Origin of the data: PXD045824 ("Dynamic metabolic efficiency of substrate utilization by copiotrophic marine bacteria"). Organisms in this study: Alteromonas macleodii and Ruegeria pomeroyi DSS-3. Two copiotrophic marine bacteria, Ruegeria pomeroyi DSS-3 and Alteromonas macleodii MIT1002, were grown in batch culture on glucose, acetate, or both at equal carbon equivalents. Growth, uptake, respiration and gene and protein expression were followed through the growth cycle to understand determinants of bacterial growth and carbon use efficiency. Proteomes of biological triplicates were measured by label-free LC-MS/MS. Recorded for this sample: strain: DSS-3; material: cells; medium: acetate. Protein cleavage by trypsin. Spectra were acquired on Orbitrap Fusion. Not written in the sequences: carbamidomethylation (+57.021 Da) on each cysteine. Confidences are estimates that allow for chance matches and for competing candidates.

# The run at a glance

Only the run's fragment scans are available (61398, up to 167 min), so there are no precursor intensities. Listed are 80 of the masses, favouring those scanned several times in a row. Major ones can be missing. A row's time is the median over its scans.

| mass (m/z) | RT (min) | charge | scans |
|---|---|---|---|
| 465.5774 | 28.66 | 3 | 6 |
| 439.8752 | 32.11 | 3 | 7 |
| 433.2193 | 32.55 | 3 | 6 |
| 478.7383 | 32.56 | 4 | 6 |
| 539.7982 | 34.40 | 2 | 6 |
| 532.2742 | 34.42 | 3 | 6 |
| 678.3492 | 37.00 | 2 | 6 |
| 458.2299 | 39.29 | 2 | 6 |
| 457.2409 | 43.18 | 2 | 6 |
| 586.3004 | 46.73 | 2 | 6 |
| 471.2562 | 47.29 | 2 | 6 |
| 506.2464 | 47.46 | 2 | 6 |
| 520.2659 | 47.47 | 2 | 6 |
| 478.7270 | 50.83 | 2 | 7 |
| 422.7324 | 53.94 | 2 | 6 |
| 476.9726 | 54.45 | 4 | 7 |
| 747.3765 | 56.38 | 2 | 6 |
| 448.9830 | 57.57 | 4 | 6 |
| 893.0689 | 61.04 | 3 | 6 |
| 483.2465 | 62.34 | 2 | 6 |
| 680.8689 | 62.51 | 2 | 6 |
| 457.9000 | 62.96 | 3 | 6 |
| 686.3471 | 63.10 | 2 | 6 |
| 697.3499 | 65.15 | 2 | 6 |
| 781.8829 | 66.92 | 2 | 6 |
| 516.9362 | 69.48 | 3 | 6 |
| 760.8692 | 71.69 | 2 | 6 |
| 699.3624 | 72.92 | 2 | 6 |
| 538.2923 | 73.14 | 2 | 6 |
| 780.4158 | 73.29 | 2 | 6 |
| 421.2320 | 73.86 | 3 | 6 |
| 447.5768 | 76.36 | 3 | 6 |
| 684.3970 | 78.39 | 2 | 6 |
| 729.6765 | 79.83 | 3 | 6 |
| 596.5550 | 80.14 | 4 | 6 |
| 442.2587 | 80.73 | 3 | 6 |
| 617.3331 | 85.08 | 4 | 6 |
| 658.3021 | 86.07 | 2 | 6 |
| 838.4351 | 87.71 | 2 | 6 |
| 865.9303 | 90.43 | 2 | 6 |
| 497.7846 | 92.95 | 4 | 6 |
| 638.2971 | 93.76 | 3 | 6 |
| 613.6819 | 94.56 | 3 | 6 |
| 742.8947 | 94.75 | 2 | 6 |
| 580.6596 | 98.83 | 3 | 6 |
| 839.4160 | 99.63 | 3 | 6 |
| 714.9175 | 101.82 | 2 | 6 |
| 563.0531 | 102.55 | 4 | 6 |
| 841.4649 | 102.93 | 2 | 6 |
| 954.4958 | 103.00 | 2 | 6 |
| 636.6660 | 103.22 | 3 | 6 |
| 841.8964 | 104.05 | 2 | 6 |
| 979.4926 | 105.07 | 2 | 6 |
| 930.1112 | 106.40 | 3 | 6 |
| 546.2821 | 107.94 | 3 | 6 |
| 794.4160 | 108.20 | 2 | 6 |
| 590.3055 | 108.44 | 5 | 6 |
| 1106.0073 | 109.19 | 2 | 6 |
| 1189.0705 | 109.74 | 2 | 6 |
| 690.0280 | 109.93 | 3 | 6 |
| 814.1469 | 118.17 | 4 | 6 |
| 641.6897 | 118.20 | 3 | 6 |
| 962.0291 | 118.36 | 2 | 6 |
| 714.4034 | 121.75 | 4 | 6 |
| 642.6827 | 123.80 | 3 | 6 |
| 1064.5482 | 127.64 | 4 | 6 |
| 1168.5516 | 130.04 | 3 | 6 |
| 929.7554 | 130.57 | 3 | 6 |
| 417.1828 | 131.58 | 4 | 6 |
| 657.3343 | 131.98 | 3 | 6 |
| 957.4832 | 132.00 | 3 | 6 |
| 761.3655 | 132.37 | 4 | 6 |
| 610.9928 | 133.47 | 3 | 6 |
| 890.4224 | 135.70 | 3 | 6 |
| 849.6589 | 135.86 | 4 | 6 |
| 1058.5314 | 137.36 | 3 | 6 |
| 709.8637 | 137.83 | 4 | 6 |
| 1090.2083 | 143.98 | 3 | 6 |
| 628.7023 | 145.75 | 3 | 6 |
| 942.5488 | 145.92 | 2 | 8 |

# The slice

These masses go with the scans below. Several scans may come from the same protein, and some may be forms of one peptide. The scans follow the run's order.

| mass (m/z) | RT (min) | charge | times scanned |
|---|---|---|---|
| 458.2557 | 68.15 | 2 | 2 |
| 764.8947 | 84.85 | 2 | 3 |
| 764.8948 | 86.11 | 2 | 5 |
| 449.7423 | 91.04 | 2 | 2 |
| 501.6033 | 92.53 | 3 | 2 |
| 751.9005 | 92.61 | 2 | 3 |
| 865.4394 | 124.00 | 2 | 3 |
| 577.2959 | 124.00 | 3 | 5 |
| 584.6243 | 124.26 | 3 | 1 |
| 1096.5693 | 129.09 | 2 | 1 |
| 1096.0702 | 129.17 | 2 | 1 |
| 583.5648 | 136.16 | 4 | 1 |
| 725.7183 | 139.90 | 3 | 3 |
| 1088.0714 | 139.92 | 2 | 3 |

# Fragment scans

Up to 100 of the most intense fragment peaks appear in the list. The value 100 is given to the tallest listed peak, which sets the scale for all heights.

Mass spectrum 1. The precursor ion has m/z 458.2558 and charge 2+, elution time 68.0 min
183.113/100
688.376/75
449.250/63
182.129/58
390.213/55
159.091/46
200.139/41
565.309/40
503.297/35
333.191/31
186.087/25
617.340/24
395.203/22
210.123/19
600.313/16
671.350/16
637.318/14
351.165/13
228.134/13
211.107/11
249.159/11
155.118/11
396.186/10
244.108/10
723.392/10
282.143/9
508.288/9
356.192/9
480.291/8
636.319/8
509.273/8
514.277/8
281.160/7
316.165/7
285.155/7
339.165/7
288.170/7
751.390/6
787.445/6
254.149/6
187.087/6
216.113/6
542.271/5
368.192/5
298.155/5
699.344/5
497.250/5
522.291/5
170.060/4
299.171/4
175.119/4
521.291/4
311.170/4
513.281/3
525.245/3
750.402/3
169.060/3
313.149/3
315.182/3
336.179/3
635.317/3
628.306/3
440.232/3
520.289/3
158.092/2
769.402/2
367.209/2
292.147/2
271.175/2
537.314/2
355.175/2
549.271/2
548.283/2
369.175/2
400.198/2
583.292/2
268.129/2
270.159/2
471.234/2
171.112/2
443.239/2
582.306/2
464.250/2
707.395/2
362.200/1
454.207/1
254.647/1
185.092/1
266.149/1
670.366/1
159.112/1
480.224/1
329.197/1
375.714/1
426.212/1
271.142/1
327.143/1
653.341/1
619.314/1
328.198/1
Putative peptide: QVANLGWK [99%]
From: Large ribosomal subunit protein uL4 (rplD, Q5LLU7)
Labelled peaks: 158.092 -> AN-CO internal | 159.091 -> imm(W) | 171.112 -> VA internal | 186.087 -> AN internal | 200.139 -> a2+ | 210.123 -> b2-H2O+ | 211.107 -> b2-NH3+ | 216.113 -> GW-CO internal | 228.134 -> b2+ | 244.108 -> GW internal | 271.175 -> a3+ | 281.160 -> b3-H2O+ | 282.143 -> b3-NH3+ | 285.155 -> VAN internal | 299.171 -> b3+ | 315.182 -> y2-H2O+ | 316.165 -> y2-NH3+ | 333.191 -> y2+ | 336.179 -> y6-NH3++ | 356.192 -> ANLG internal | 390.213 -> y3+ | 395.203 -> b4-H2O+ | 396.186 -> b4-NH3+ | 449.250 -> p-H2O++ | 471.234 -> NLGW internal | 503.297 -> y4+ | 508.288 -> b5-H2O+ | 509.273 -> b5-NH3+ | 565.309 -> b6-H2O+ | 600.313 -> y5-NH3+ | 617.340 -> y5+ | 671.350 -> y6-NH3+ | 688.376 -> y6+ | 751.390 -> b7-H2O+ | 769.402 -> b7+ | 787.445 -> y7+

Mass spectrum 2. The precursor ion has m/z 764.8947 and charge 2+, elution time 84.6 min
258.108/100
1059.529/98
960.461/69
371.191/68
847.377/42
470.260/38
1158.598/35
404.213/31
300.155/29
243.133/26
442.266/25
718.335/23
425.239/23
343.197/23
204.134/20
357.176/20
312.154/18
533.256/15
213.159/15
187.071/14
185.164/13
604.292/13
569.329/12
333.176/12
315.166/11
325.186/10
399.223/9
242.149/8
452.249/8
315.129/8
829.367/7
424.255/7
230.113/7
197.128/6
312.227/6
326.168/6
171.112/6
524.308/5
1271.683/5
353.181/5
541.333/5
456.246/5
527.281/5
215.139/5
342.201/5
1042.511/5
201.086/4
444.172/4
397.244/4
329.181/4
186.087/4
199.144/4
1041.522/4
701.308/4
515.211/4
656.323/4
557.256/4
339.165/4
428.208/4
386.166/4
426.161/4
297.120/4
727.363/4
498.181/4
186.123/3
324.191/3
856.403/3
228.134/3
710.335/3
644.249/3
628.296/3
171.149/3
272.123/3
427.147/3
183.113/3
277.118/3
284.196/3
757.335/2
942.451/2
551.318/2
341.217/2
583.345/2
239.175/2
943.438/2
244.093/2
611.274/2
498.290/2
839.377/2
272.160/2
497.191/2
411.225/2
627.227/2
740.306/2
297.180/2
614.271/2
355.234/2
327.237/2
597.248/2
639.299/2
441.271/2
Putative peptide: AGELVVIENAEAEGK [99%]
From: Large ribosomal subunit protein uL4 (rplD, Q5LLU7)
Labelled peaks: 171.149 -> VV-CO internal | 185.164 -> LV-CO internal | 186.087 -> NA internal | 186.123 -> y2-H2O+ | 187.071 -> GE internal | 199.144 -> VV internal | 201.086 -> AE internal | 204.134 -> y2+ | 213.159 -> LV internal | 215.139 -> EL-CO internal | 230.113 -> a3+ | 243.133 -> EL internal | 244.093 -> EN internal | 258.108 -> b3+ | 272.123 -> AEA internal | 297.120 -> ENA-H2O internal | 300.155 -> GEL internal | 312.227 -> LVV internal | 315.129 -> ENA internal | 315.166 -> y3-H2O+ | 324.191 -> ELV-H2O internal | 333.176 -> y3+ | 339.165 -> IEN-H2O internal | 342.201 -> ELV internal | 343.197 -> a4+ | 353.181 -> b4-H2O+ | 357.176 -> IEN internal | 371.191 -> b4+ | 386.166 -> NAEA internal | 399.223 -> GELV internal | 404.213 -> y4+ | 441.271 -> ELVV internal | 442.266 -> a5+ | 444.172 -> ENAE internal | 452.249 -> b5-H2O+ | 456.246 -> VIEN internal | 470.260 -> b5+ | 533.256 -> y5+ | 541.333 -> a6+ | 551.318 -> b6-H2O+ | 569.329 -> b6+ | 604.292 -> y6+ | 701.308 -> y7-NH3+ | 718.335 -> y7+ | 829.367 -> y8-H2O+ | 847.377 -> y8+ | 942.451 -> y9-H2O+ | 943.438 -> y9-NH3+ | 960.461 -> y9+ | 1041.522 -> y10-H2O+ | 1042.511 -> y10-NH3+ | 1059.529 -> y10+ | 1158.598 -> y11+ | 1271.683 -> y12+

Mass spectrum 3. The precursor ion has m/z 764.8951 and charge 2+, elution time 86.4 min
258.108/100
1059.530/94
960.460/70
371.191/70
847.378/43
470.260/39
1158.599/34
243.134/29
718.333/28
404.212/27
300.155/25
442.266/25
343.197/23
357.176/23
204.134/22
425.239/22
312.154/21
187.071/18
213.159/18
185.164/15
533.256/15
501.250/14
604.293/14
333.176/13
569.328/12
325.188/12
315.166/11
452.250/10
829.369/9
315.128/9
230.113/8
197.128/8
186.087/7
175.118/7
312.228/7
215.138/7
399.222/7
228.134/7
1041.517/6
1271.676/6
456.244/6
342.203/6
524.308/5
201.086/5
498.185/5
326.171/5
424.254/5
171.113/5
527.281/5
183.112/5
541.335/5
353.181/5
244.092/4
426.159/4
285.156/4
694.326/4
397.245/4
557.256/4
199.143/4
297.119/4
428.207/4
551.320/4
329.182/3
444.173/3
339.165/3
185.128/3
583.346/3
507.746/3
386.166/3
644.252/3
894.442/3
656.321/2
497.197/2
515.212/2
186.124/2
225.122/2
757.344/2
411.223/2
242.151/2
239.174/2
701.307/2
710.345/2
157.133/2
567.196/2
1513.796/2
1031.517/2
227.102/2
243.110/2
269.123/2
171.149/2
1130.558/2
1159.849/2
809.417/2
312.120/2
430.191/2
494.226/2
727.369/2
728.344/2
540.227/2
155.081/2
The same precursor as scan 2, but 2 min later. The peaks in common include scan 2's y5+, y6+, y7+, y8+, y9+, y10+, y11+ and y12+.
Putative peptide: AGELVVIENAEAEGK [99%]
From: Large ribosomal subunit protein uL4 (rplD, Q5LLU7)
Labelled peaks: 171.149 -> VV-CO internal | 185.164 -> LV-CO internal | 186.087 -> NA internal | 186.124 -> y2-H2O+ | 187.071 -> GE internal | 199.143 -> VV internal | 201.086 -> AE internal | 204.134 -> y2+ | 213.159 -> LV internal | 215.138 -> EL-CO internal | 225.122 -> EL-H2O internal | 230.113 -> a3+ | 243.134 -> EL internal | 244.092 -> EN internal | 258.108 -> b3+ | 297.119 -> ENA-H2O internal | 300.155 -> GEL internal | 312.228 -> LVV internal | 315.128 -> ENA internal | 315.166 -> y3-H2O+ | 333.176 -> y3+ | 339.165 -> IEN-H2O internal | 342.203 -> ELV internal | 343.197 -> a4+ | 353.181 -> b4-H2O+ | 357.176 -> IEN internal | 371.191 -> b4+ | 386.166 -> NAEA internal | 399.222 -> GELV internal | 404.212 -> y4+ | 442.266 -> a5+ | 444.173 -> ENAE internal | 452.250 -> b5-H2O+ | 456.244 -> VIEN internal | 470.260 -> b5+ | 533.256 -> y5+ | 541.335 -> a6+ | 551.320 -> b6-H2O+ | 569.328 -> b6+ | 604.293 -> y6+ | 701.307 -> y7-NH3+ | 718.333 -> y7+ | 829.369 -> y8-H2O+ | 847.378 -> y8+ | 960.460 -> y9+ | 1041.517 -> y10-H2O+ | 1059.530 -> y10+ | 1158.599 -> y11+ | 1271.676 -> y12+

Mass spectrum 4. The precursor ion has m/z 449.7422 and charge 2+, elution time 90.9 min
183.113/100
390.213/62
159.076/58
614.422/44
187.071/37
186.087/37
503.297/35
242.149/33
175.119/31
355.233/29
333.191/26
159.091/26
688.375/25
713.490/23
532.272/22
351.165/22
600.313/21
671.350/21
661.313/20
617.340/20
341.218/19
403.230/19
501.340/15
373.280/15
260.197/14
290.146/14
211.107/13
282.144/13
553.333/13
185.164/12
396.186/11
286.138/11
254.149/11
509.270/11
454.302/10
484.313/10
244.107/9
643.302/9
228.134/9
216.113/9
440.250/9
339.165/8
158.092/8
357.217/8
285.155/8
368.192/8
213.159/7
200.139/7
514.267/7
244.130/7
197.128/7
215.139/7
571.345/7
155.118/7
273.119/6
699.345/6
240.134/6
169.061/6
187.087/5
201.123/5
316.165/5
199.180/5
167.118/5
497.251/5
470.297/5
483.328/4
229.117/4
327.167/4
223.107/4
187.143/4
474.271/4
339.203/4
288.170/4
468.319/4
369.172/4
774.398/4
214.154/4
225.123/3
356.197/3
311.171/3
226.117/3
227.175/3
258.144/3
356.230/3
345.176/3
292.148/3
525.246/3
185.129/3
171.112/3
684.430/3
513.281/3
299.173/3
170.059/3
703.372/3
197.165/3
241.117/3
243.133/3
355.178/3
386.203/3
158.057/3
Compared with scan 1, this peptide measures about 17.03 Da lighter. Recurring here: scan 1's y2+, y3+, y4+, y5+ and y6+. Shifted by that mass: that scan's b2+ to 211.107, b3+ to 282.144.
Putative peptide: [Gln->pyro-Glu]-QVANLGWK [99%]
From: Large ribosomal subunit protein uL4 (rplD, Q5LLU7)
Labelled peaks: 159.091 -> imm(W) | 183.113 -> a2+ | 211.107 -> b2+ | 254.149 -> a3+ | 282.144 -> b3+ | 285.155 -> VAN internal | 299.173 -> ANL internal | 316.165 -> y2-NH3+ | 333.191 -> y2+ | 368.192 -> a4+ | 390.213 -> y3+ | 396.186 -> b4+ | 503.297 -> y4+ | 509.270 -> b5+ | 600.313 -> y5-NH3+ | 617.340 -> y5+ | 671.350 -> y6-NH3+ | 688.375 -> y6+
Likely also present: DAVLQLIK, 2+, precursor 450.28. Ions: 187.071 -> b2+ | 260.197 -> y2+ | 286.138 -> b3+ | 373.280 -> y3+ | 501.340 -> y4+ | 614.422 -> y5+ | 713.490 -> y6+

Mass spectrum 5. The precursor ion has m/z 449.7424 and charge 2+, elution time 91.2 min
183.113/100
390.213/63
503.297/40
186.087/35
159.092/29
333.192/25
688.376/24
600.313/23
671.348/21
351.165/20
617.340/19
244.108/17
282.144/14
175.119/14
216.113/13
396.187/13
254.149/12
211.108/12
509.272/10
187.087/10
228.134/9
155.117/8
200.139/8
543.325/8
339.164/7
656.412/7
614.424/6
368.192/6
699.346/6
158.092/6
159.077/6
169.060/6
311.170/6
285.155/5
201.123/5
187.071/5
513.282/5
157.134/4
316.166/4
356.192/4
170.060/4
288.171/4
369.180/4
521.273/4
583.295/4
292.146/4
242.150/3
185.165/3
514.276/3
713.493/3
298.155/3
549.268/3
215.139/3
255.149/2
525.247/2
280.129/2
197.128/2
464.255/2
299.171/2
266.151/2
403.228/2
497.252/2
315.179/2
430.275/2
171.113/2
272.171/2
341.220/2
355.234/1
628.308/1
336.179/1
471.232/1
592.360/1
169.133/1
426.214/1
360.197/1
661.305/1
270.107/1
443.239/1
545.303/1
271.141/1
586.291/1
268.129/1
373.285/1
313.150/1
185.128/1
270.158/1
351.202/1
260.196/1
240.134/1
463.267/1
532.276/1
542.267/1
The same precursor as scan 4 and at about the same time. The peaks in common include scan 4's b3+, b4+, b5+, y2+, y3+, y4+, y5+ and y6+.
Putative peptide: [Gln->pyro-Glu]-QVANLGWK [99%]
From: Large ribosomal subunit protein uL4 (rplD, Q5LLU7)
Labelled peaks: 158.092 -> AN-CO internal | 159.092 -> imm(W) | 171.113 -> VA internal | 183.113 -> a2+ | 186.087 -> AN internal | 200.139 -> NL-CO internal | 211.108 -> b2+ | 216.113 -> GW-CO internal | 228.134 -> NL internal | 244.108 -> GW internal | 254.149 -> a3+ | 282.144 -> b3+ | 285.155 -> VAN internal | 299.171 -> ANL internal | 315.179 -> y2-H2O+ | 316.166 -> y2-NH3+ | 333.192 -> y2+ | 336.179 -> y6-NH3++ | 356.192 -> ANLG internal | 368.192 -> a4+ | 390.213 -> y3+ | 396.187 -> b4+ | 471.232 -> NLGW internal | 503.297 -> y4+ | 509.272 -> b5+ | 549.268 -> b6-NH3+ | 600.313 -> y5-NH3+ | 617.340 -> y5+ | 671.348 -> y6-NH3+ | 688.376 -> y6+

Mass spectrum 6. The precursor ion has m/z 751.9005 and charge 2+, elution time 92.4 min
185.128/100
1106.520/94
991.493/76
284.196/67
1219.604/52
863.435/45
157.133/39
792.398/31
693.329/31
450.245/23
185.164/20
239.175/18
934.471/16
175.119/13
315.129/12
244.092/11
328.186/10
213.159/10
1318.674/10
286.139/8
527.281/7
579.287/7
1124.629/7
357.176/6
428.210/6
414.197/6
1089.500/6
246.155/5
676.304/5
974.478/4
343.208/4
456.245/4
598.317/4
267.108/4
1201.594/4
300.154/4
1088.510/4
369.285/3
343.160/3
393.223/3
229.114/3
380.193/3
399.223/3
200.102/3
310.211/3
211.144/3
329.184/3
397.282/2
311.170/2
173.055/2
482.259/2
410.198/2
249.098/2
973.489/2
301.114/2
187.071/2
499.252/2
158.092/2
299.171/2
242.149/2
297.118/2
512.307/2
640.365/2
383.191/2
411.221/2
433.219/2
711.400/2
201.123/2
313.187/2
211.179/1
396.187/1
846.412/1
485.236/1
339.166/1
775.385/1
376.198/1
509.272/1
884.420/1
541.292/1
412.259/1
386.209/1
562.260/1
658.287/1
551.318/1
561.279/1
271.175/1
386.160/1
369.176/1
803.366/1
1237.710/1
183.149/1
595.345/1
Putative peptide: ALVIDGAAVNEGFAR [99%]
From: Large ribosomal subunit protein uL4 (rplD, Q5LLU7)
Labelled peaks: 157.133 -> a2+ | 158.092 -> y1-NH3+ | 173.055 -> DG internal | 175.119 -> y1+ | 185.128 -> b2+ | 185.164 -> LV-CO internal | 200.102 -> GAA internal | 213.159 -> LV internal | 242.149 -> AAV internal | 244.092 -> NE internal | 246.155 -> y2+ | 284.196 -> b3+ | 299.171 -> GAAV internal | 301.114 -> NEG internal | 315.129 -> DGAA internal | 328.186 -> VID internal | 343.160 -> VNE internal | 357.176 -> IDGA internal | 369.285 -> a4+ | 376.198 -> y3-NH3+ | 393.223 -> y3+ | 397.282 -> b4+ | 414.197 -> AVNE internal | 433.219 -> y4-NH3+ | 450.245 -> y4+ | 512.307 -> b5+ | 551.318 -> b6-H2O+ | 561.279 -> y5-H2O+ | 562.260 -> y5-NH3+ | 579.287 -> y5+ | 640.365 -> b7+ | 676.304 -> y6-NH3+ | 693.329 -> y6+ | 711.400 -> b8+ | 792.398 -> y7+ | 846.412 -> y8-NH3+ | 863.435 -> y8+ | 934.471 -> y9+ | 973.489 -> y10-H2O+ | 991.493 -> y10+ | 1088.510 -> y11-H2O+ | 1089.500 -> y11-NH3+ | 1106.520 -> y11+ | 1201.594 -> y12-H2O+ | 1219.604 -> y12+ | 1318.674 -> y13+
Likely also present: DAVLQTAETLDPAR, 2+, precursor 750.39. Ions: 187.071 -> b2+ | 286.139 -> b3+ | 343.208 -> y3+ | 399.223 -> b4+ | 527.281 -> b5+

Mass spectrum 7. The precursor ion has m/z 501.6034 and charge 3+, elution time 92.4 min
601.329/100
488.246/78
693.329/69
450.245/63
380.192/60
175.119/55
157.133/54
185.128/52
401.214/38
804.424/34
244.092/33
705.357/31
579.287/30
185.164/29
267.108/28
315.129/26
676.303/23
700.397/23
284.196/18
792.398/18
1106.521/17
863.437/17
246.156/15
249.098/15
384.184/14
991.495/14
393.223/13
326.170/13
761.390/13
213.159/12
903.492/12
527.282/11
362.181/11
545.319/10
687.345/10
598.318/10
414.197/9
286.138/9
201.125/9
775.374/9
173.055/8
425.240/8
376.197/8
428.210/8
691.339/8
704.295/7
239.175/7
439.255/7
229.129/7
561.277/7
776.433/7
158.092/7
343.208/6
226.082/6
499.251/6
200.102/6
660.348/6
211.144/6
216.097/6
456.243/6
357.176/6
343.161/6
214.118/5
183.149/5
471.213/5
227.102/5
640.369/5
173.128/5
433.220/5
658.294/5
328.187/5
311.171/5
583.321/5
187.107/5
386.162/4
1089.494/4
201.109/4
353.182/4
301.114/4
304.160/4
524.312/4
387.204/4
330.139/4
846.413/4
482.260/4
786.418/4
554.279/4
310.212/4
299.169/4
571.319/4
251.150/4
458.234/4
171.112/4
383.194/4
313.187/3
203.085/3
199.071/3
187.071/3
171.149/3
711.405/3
Same neutral mass as scan 6, in a different charge state and at about the same time. The peaks in common include scan 6's y3+, y4+, y5+, y6+, y7+, y8+, y10+ and y11+.
Putative peptide: ALVIDGAAVNEGFAR [99%]
From: Large ribosomal subunit protein uL4 (rplD, Q5LLU7)
Labelled peaks: 157.133 -> a2+ | 158.092 -> y1-NH3+ | 175.119 -> y1+ | 185.128 -> b2+ | 200.102 -> GAA internal | 229.129 -> y2-NH3+ | 244.092 -> DGA internal | 246.156 -> y2+ | 284.196 -> b3+ | 286.138 -> IDG internal | 299.169 -> GAAV internal | 301.114 -> NEG internal | 315.129 -> DGAA internal | 328.187 -> VID internal | 343.161 -> VNE internal | 357.176 -> IDGA internal | 376.197 -> y3-NH3+ | 393.223 -> y3+ | 414.197 -> AVNE internal | 433.220 -> y4-NH3+ | 450.245 -> y4+ | 561.277 -> y5-H2O+ | 579.287 -> y5+ | 640.369 -> b7+ | 676.303 -> y6-NH3+ | 693.329 -> y6+ | 711.405 -> b8+ | 775.374 -> y7-NH3+ | 792.398 -> y7+ | 846.413 -> y8-NH3+ | 863.437 -> y8+ | 991.495 -> y10+ | 1089.494 -> y11-NH3+ | 1106.521 -> y11+
Likely also present: EHLPIDVVISPER, 3+, precursor 501.94. Ions: 267.108 -> b2+ | 304.160 -> y2+ | 380.192 -> b3+ | 401.214 -> y3+ | 488.246 -> y4+ | 601.329 -> y5+ | 700.397 -> y6+ | 705.357 -> b6+ | 804.424 -> b7+ | 903.492 -> b8+

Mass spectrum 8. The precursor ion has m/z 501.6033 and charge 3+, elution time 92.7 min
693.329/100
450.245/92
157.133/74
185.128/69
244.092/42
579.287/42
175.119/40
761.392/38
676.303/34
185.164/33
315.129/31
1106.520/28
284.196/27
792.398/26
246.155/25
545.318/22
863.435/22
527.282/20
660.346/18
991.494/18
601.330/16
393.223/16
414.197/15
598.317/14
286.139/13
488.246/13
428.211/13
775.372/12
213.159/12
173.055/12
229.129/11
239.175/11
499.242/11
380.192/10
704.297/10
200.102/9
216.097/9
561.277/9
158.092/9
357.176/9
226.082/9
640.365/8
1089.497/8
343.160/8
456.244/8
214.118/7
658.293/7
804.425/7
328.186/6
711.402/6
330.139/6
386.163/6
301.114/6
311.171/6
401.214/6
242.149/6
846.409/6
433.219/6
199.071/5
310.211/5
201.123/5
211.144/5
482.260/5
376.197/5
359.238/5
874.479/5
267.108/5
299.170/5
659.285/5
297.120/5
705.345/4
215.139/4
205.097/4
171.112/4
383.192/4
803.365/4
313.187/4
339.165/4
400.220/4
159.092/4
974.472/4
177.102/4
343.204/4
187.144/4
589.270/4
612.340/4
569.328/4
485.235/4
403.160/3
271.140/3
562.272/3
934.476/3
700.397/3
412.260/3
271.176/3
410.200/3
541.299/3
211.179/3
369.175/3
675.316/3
The same precursor as scan 7 and at about the same time. Shared peaks include scan 7's y3+, y4+, y5+, y6+, y7+, y8+, y10+ and y11+.
Putative peptide: ALVIDGAAVNEGFAR [99%]
From: Large ribosomal subunit protein uL4 (rplD, Q5LLU7)
Labelled peaks: 157.133 -> a2+ | 158.092 -> y1-NH3+ | 171.112 -> AV internal | 173.055 -> DG internal | 175.119 -> y1+ | 177.102 -> GF-CO internal | 185.128 -> b2+ | 185.164 -> LV-CO internal | 200.102 -> GAA internal | 205.097 -> GF internal | 213.159 -> LV internal | 214.118 -> VN internal | 216.097 -> NE-CO internal | 226.082 -> NE-H2O internal | 229.129 -> y2-NH3+ | 242.149 -> AAV internal | 244.092 -> NE internal | 246.155 -> y2+ | 284.196 -> b3+ | 286.139 -> IDG internal | 299.170 -> GAAV internal | 301.114 -> NEG internal | 315.129 -> DGAA internal | 328.186 -> VID internal | 343.160 -> VNE internal | 357.176 -> IDGA internal | 376.197 -> y3-NH3+ | 393.223 -> y3+ | 414.197 -> AVNE internal | 433.219 -> y4-NH3+ | 450.245 -> y4+ | 561.277 -> y5-H2O+ | 569.328 -> b6+ | 579.287 -> y5+ | 640.365 -> b7+ | 675.316 -> y6-H2O+ | 676.303 -> y6-NH3+ | 693.329 -> y6+ | 711.402 -> b8+ | 775.372 -> y7-NH3+ | 792.398 -> y7+ | 846.409 -> y8-NH3+ | 863.435 -> y8+ | 934.476 -> y9+ | 974.472 -> y10-NH3+ | 991.494 -> y10+ | 1089.497 -> y11-NH3+ | 1106.520 -> y11+
Likely also present: EHLPIDVVISPER, 3+, precursor 501.94. Ions: 267.108 -> b2+ | 380.192 -> b3+ | 401.214 -> y3+ | 488.246 -> y4+ | 601.330 -> y5+ | 700.397 -> y6+ | 804.425 -> b7+

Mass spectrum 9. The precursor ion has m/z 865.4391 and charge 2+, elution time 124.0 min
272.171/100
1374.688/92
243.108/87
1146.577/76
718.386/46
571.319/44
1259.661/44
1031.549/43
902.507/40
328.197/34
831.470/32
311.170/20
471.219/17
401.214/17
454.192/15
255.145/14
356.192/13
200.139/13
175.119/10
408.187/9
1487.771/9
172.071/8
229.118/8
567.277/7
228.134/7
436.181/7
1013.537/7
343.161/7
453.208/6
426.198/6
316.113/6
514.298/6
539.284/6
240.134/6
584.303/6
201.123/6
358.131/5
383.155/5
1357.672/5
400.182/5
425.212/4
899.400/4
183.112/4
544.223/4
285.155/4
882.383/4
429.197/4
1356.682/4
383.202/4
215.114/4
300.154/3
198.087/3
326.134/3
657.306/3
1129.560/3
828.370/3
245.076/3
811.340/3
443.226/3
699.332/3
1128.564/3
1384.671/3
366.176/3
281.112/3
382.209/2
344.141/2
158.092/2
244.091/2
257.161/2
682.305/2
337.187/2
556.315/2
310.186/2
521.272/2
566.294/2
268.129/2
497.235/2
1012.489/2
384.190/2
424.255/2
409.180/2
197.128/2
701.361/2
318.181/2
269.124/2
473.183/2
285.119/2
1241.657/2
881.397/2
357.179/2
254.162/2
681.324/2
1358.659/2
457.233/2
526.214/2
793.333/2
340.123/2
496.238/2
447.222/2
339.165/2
Putative peptide: AGNIDLDEALFGLEPR [99%]
From: Large ribosomal subunit protein uL4 (rplD, Q5LLU7)
Labelled peaks: 158.092 -> y1-NH3+ | 172.071 -> GN internal | 175.119 -> y1+ | 200.139 -> NI-CO internal | 201.123 -> ID-CO internal | 215.114 -> a3+ | 228.134 -> NI internal | 229.118 -> ID internal | 243.108 -> b3+ | 245.076 -> DE internal | 254.162 -> y2-H2O+ | 255.145 -> y2-NH3+ | 272.171 -> y2+ | 285.155 -> GNI internal | 300.154 -> GLE internal | 316.113 -> DEA internal | 318.181 -> LFG internal | 328.197 -> a4+ | 339.165 -> b4-NH3+ | 343.161 -> NID internal | 344.141 -> DLD internal | 356.192 -> b4+ | 383.202 -> y3-H2O+ | 384.190 -> y3-NH3+ | 400.182 -> GNID internal | 401.214 -> y3+ | 429.197 -> LDEA internal | 443.226 -> a5+ | 447.222 -> FGLE internal | 453.208 -> b5-H2O+ | 454.192 -> b5-NH3+ | 471.219 -> b5+ | 473.183 -> DLDE internal | 514.298 -> y4+ | 566.294 -> b6-H2O+ | 567.277 -> b6-NH3+ | 571.319 -> y5+ | 584.303 -> b6+ | 681.324 -> b7-H2O+ | 682.305 -> b7-NH3+ | 699.332 -> b7+ | 701.361 -> y6-NH3+ | 718.386 -> y6+ | 811.340 -> b8-NH3+ | 828.370 -> b8+ | 831.470 -> y7+ | 881.397 -> b9-H2O+ | 882.383 -> b9-NH3+ | 899.400 -> b9+ | 902.507 -> y8+ | 1012.489 -> b10+ | 1013.537 -> y9-H2O+ | 1031.549 -> y9+ | 1128.564 -> y10-H2O+ | 1129.560 -> y10-H2O+ iso1 | 1146.577 -> y10+ | 1241.657 -> y11-H2O+ | 1259.661 -> y11+ | 1356.682 -> y12-H2O+ | 1374.688 -> y12+ | 1487.771 -> y13+

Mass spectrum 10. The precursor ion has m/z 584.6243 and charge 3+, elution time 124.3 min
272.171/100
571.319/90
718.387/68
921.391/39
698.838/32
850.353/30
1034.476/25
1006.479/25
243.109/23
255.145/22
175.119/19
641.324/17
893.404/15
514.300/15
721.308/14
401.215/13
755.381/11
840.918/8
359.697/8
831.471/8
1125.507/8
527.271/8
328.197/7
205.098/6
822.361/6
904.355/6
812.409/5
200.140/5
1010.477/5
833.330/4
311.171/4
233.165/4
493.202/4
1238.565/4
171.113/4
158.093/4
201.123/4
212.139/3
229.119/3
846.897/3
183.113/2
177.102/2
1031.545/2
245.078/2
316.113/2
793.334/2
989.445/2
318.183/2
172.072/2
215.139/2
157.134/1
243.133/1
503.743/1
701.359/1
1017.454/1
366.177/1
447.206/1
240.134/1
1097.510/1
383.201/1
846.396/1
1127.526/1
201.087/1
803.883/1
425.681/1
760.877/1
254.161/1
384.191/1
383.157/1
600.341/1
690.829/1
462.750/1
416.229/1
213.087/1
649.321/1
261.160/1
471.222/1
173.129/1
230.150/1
Against scan 9, this peptide measures about 21.99 Da heavier. Recurring here: that scan's y1+, y2+, y3+, y4+, y5+, y6+, y7+ and y9+. Shifted by that mass: that scan's b7+ to 721.308, b8+ to 850.353, b9+ to 921.391, b10+ to 1034.476.
Putative peptide: AGNIDLDEALFGLEPR plus a sodium ion in place of a proton (+21.982 Da), site not determined [90%]
From: Large ribosomal subunit protein uL4 (rplD, Q5LLU7)
Labelled peaks: 158.093 -> y1-NH3+ | 171.113 -> GL internal | 172.072 -> GN internal | 175.119 -> y1+ | 177.102 -> FG-CO internal | 201.087 -> EA internal | 201.123 -> ID-CO internal | 205.098 -> FG internal | 215.139 -> LE-CO internal | 229.119 -> ID internal | 233.165 -> LF-CO internal | 243.109 -> b3+ | 243.133 -> LE internal | 254.161 -> y2-H2O+ | 255.145 -> y2-NH3+ | 261.160 -> LF internal | 272.171 -> y2+ | 318.183 -> LFG internal | 359.697 -> y6++ | 383.201 -> y3-H2O+ | 384.191 -> y3-NH3+ | 401.215 -> y3+ | 471.222 -> b5+ | 514.300 -> y4+ | 571.319 -> y5+ | 641.324 -> y11++ | 698.838 -> y12++ | 701.359 -> y6-NH3+ | 718.387 -> y6+ | 721.308 -> b7+ | 755.381 -> y13++ | 803.883 -> y14-NH3++ | 812.409 -> y14++ | 822.361 -> a8+ | 831.471 -> y7+ | 833.330 -> b8-NH3+ | 840.918 -> y15++ | 850.353 -> b8+ | 921.391 -> b9+ | 1006.479 -> a10+ | 1017.454 -> b10-NH3+ | 1031.545 -> y9+ | 1034.476 -> b10+ | 1238.565 -> b12+

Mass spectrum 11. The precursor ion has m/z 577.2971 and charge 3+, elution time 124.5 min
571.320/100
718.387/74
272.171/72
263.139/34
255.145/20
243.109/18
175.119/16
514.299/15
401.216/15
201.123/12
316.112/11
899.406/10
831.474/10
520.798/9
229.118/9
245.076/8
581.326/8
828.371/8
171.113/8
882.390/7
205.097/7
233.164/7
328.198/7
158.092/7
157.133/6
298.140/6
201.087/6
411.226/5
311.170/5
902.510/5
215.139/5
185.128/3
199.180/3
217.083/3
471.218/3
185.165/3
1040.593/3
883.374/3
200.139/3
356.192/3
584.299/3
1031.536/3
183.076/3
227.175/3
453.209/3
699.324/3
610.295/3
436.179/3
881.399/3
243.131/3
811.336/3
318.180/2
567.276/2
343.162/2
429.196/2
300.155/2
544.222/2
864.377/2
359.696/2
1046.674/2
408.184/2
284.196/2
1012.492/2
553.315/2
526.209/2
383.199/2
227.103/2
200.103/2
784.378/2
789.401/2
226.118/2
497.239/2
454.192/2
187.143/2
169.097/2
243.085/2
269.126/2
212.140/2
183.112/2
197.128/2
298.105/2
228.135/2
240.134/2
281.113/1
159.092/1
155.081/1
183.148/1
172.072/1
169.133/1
Same neutral mass as scan 9, in a different charge state. Recurring here: scan 9's y2+, y3+, y4+, y5+, y6+, y7+, y8+ and y9+.
Putative peptide: AGNIDLDEALFGLEPR [99%]
From: Large ribosomal subunit protein uL4 (rplD, Q5LLU7)
Labelled peaks: 157.133 -> AL-CO internal | 158.092 -> y1-NH3+ | 171.113 -> GL internal | 172.072 -> GN internal | 175.119 -> y1+ | 183.076 -> EA-H2O internal | 185.128 -> AL internal | 200.139 -> NI-CO internal | 201.087 -> EA internal | 201.123 -> ID-CO internal | 205.097 -> FG internal | 215.139 -> LE-CO internal | 217.083 -> DE-CO internal | 227.103 -> EP internal | 228.135 -> NI internal | 229.118 -> ID internal | 243.109 -> b3+ | 243.131 -> LE internal | 245.076 -> DE internal | 255.145 -> y2-NH3+ | 272.171 -> y2+ | 298.105 -> DEA-H2O internal | 300.155 -> GLE internal | 316.112 -> DEA internal | 318.180 -> LFG internal | 328.198 -> a4+ | 343.162 -> NID internal | 356.192 -> b4+ | 359.696 -> y6++ | 383.199 -> y3-H2O+ | 401.216 -> y3+ | 429.196 -> LDEA internal | 453.209 -> b5-H2O+ | 454.192 -> b5-NH3+ | 471.218 -> b5+ | 514.299 -> y4+ | 553.315 -> y5-H2O+ | 567.276 -> b6-NH3+ | 571.320 -> y5+ | 584.299 -> b6+ | 699.324 -> b7+ | 718.387 -> y6+ | 811.336 -> b8-NH3+ | 828.371 -> b8+ | 831.474 -> y7+ | 881.399 -> b9-H2O+ | 882.390 -> b9-NH3+ | 899.406 -> b9+ | 902.510 -> y8+ | 1012.492 -> b10+ | 1031.536 -> y9+

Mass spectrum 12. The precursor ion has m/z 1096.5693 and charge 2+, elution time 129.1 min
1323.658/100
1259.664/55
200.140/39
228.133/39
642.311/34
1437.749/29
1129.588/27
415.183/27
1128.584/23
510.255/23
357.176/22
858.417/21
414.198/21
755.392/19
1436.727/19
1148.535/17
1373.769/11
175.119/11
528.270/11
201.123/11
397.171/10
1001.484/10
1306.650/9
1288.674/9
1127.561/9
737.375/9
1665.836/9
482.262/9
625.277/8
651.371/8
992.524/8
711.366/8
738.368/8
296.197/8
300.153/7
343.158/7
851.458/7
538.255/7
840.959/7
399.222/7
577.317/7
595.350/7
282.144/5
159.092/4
Putative peptide: NIEGLDILPSM[Oxidation]GANVYDILK as its M+1 isotope [90%]
From: Large ribosomal subunit protein uL4 (rplD, Q5LLU7)
Labelled peaks: 200.140 -> a2+ | 228.133 -> b2+ | 282.144 -> IEG-H2O internal | 300.153 -> IEG internal | 357.176 -> b3+ | 397.171 -> b4-NH3+ | 399.222 -> GLDI internal | 414.198 -> b4+ | 415.183 -> EGLD internal | 510.255 -> b5-NH3+ | 625.277 -> b6-NH3+ | 642.311 -> b6+ | 651.371 -> y5+ | 737.375 -> b7-H2O+ | 738.368 -> b7-NH3+ | 755.392 -> b7+ | 851.458 -> b8-NH3+ | 992.524 -> y9+ | 1259.664 -> y12-CH4SO+ | 1306.650 -> y12-NH3+ | 1323.658 -> y12+ | 1436.727 -> y13+

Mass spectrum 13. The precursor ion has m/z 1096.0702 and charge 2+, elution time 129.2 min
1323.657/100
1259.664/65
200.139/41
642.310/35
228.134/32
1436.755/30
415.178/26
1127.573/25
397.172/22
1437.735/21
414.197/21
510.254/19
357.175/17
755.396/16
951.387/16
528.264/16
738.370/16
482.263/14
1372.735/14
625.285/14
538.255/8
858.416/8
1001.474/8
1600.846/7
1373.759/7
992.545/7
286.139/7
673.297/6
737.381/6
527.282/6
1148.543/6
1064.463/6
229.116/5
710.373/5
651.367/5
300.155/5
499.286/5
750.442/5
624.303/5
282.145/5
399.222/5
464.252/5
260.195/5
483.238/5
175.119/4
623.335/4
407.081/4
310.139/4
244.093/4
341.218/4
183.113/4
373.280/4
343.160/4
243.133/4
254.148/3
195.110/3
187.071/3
Putative peptide: NIEGLDILPSM[Oxidation]GANVYDILK [99%]
From: Large ribosomal subunit protein uL4 (rplD, Q5LLU7)
Labelled peaks: 187.071 -> EG internal | 200.139 -> a2+ | 228.134 -> b2+ | 229.116 -> LD internal | 243.133 -> IE internal | 260.195 -> y2+ | 282.145 -> IEG-H2O internal | 286.139 -> GLD internal | 300.155 -> IEG internal | 357.175 -> b3+ | 373.280 -> y3+ | 397.172 -> b4-NH3+ | 399.222 -> GLDI internal | 414.197 -> b4+ | 499.286 -> a5+ | 510.254 -> b5-NH3+ | 527.282 -> b5+ | 624.303 -> b6-H2O+ | 625.285 -> b6-NH3+ | 642.310 -> b6+ | 651.367 -> y5+ | 710.373 -> y13-NH3++ | 737.381 -> b7-H2O+ | 738.370 -> b7-NH3+ | 750.442 -> y6+ | 755.396 -> b7+ | 992.545 -> y9+ | 1259.664 -> y12-CH4SO+ | 1323.657 -> y12+ | 1436.755 -> y13+ | 1600.846 -> y15-CH4SO+

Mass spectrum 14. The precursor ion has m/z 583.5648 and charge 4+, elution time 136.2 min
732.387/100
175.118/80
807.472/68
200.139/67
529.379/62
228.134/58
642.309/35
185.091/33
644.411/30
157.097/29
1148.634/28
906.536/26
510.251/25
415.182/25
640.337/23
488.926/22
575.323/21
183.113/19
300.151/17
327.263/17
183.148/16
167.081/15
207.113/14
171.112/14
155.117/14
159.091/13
Putative peptide: NIEGLDILPSMGANVYDILKR [99%]
From: Large ribosomal subunit protein uL4 (rplD, Q5LLU7)
Labelled peaks: 157.097 -> PS-CO internal | 167.081 -> PS-H2O internal | 171.112 -> GL internal | 175.118 -> y1+ | 185.091 -> PS internal | 200.139 -> a2+ | 228.134 -> b2+ | 415.182 -> EGLD internal | 510.251 -> b5-NH3+ | 529.379 -> y4+ | 640.337 -> y11++ | 642.309 -> b6+ | 644.411 -> y5+ | 732.387 -> y13++ | 807.472 -> y6+ | 906.536 -> y7+ | 1148.634 -> y10+

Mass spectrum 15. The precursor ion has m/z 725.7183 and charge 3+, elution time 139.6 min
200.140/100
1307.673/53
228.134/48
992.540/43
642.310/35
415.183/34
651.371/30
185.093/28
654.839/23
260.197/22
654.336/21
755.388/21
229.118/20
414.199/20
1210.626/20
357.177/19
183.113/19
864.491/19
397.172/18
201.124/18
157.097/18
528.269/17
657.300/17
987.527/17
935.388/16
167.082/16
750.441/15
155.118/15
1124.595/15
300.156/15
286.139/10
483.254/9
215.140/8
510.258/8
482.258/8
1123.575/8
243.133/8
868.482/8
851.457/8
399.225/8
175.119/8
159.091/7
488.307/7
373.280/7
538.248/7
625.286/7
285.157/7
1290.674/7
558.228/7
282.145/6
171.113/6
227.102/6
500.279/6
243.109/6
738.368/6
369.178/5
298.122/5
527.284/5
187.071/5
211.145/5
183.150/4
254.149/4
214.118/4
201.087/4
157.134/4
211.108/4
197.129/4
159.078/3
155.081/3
Compared with scan 13, the neutral mass is about 15.99 Da lighter. Recurring here: scan 13's b5+, b6+, b7+, y2+, y3+, y5+, y6+ and y9+. Moved by the same mass: that scan's y12+ to 1307.673.
Putative peptide: NIEGLDILPSMGANVYDILK [99%]
From: Large ribosomal subunit protein uL4 (rplD, Q5LLU7)
Labelled peaks: 157.097 -> PS-CO internal | 159.078 -> EG-CO internal | 167.082 -> PS-H2O internal | 171.113 -> GL internal | 183.150 -> LP-CO internal | 185.093 -> PS internal | 187.071 -> EG internal | 200.140 -> a2+ | 201.124 -> LD-CO internal | 211.108 -> b2-NH3+ | 211.145 -> LP internal | 214.118 -> NV internal | 215.140 -> IE-CO internal | 228.134 -> b2+ | 229.118 -> LD internal | 243.109 -> GAN internal | 243.133 -> IE internal | 260.197 -> y2+ | 282.145 -> IEG-H2O internal | 285.157 -> ANV internal | 286.139 -> GLD internal | 300.156 -> IEG internal | 357.177 -> b3+ | 373.280 -> y3+ | 397.172 -> b4-NH3+ | 399.225 -> GLDI internal | 414.199 -> b4+ | 415.183 -> EGLD internal | 488.307 -> y4+ | 510.258 -> b5-NH3+ | 527.284 -> b5+ | 625.286 -> b6-NH3+ | 642.310 -> b6+ | 651.371 -> y5+ | 654.336 -> y12++ | 654.839 -> y12++ iso1 | 738.368 -> b7-NH3+ | 750.441 -> y6+ | 755.388 -> b7+ | 851.457 -> b8-NH3+ | 864.491 -> y7+ | 868.482 -> b8+ | 992.540 -> y9+ | 1123.575 -> y10+ | 1210.626 -> y11+ | 1307.673 -> y12+

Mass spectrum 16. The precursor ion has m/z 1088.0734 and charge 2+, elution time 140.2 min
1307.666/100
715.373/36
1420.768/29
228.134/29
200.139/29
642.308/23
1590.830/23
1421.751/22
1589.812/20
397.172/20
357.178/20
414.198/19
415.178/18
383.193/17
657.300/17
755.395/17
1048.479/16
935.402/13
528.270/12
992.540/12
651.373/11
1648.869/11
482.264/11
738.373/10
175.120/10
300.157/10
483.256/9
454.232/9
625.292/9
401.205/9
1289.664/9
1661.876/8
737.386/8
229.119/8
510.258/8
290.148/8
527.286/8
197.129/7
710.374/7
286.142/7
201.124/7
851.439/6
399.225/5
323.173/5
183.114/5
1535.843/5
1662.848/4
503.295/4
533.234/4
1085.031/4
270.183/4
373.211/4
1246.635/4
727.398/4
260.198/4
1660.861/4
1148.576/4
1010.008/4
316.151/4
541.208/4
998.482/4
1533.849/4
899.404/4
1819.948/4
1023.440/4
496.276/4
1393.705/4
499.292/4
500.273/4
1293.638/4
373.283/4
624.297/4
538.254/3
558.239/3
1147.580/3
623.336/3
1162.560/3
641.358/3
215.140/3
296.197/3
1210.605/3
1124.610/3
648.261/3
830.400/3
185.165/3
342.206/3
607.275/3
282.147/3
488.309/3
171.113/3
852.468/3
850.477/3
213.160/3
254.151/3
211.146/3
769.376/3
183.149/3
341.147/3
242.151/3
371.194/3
The same neutral mass as scan 15, in a different charge state. Shared peaks include that scan's b7+, y2+, y3+, y4+, y5+, y9+, y11+ and y12+.
Putative peptide: NIEGLDILPSMGANVYDILK [99%]
From: Large ribosomal subunit protein uL4 (rplD, Q5LLU7)
Labelled peaks: 171.113 -> GL internal | 183.149 -> LP-CO internal | 200.139 -> a2+ | 201.124 -> LD-CO internal | 211.146 -> LP internal | 228.134 -> b2+ | 229.119 -> LD internal | 260.198 -> y2+ | 282.147 -> IEG-H2O internal | 286.142 -> GLD internal | 300.157 -> IEG internal | 342.206 -> LDI internal | 357.178 -> b3+ | 373.283 -> y3+ | 397.172 -> b4-NH3+ | 399.225 -> GLDI internal | 414.198 -> b4+ | 488.309 -> y4+ | 499.292 -> a5+ | 510.258 -> b5-NH3+ | 527.286 -> b5+ | 558.239 -> PSMGAN internal | 624.297 -> b6-H2O+ | 625.292 -> b6-NH3+ | 642.308 -> b6+ | 651.373 -> y5+ | 727.398 -> a7+ | 737.386 -> b7-H2O+ | 738.373 -> b7-NH3+ | 755.395 -> b7+ | 850.477 -> b8-H2O+ | 851.439 -> b8-NH3+ | 992.540 -> y9+ | 1210.605 -> y11+ | 1289.664 -> y12-H2O+ | 1293.638 -> b13-H2O+ | 1307.666 -> y12+ | 1420.768 -> y13+ | 1533.849 -> y14+ | 1648.869 -> y15+

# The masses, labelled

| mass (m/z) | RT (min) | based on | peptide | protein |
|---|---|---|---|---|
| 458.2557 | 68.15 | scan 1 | QVANLGWK | rplD |
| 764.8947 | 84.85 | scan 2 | AGELVVIENAEAEGK | rplD |
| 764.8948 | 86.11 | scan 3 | AGELVVIENAEAEGK | rplD |
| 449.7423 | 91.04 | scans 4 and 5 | [Gln->pyro-Glu]-QVANLGWK | rplD |
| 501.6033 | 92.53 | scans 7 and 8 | ALVIDGAAVNEGFAR | rplD |
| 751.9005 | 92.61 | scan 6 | ALVIDGAAVNEGFAR | rplD |
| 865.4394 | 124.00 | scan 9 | AGNIDLDEALFGLEPR | rplD |
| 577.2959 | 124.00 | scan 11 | AGNIDLDEALFGLEPR | rplD |
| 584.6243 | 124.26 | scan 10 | AGNIDLDEALFGLEPR and a sodium ion in place of a proton (+21.982 Da), position not fixed by the fragments | rplD |
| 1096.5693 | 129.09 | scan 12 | NIEGLDILPSM[Oxidation]GANVYDILK as its M+1 isotope | rplD |
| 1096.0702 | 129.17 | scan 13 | NIEGLDILPSM[Oxidation]GANVYDILK | rplD |
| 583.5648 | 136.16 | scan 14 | NIEGLDILPSMGANVYDILKR | rplD |
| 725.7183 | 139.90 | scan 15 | NIEGLDILPSMGANVYDILK | rplD |
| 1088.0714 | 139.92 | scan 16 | NIEGLDILPSMGANVYDILK | rplD |

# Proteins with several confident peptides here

- Scans 1, 2, 3, 4, 5, 6, 7, 8, 9, 10, 11, 12, 13, 14, 15 and 16: 6 peptides of Large ribosomal subunit protein uL4 (rplD, Q5LLU7). These scans cover residues 13-28, 119-133, 140-147, 149-163 and 167-187 of its 205 residues.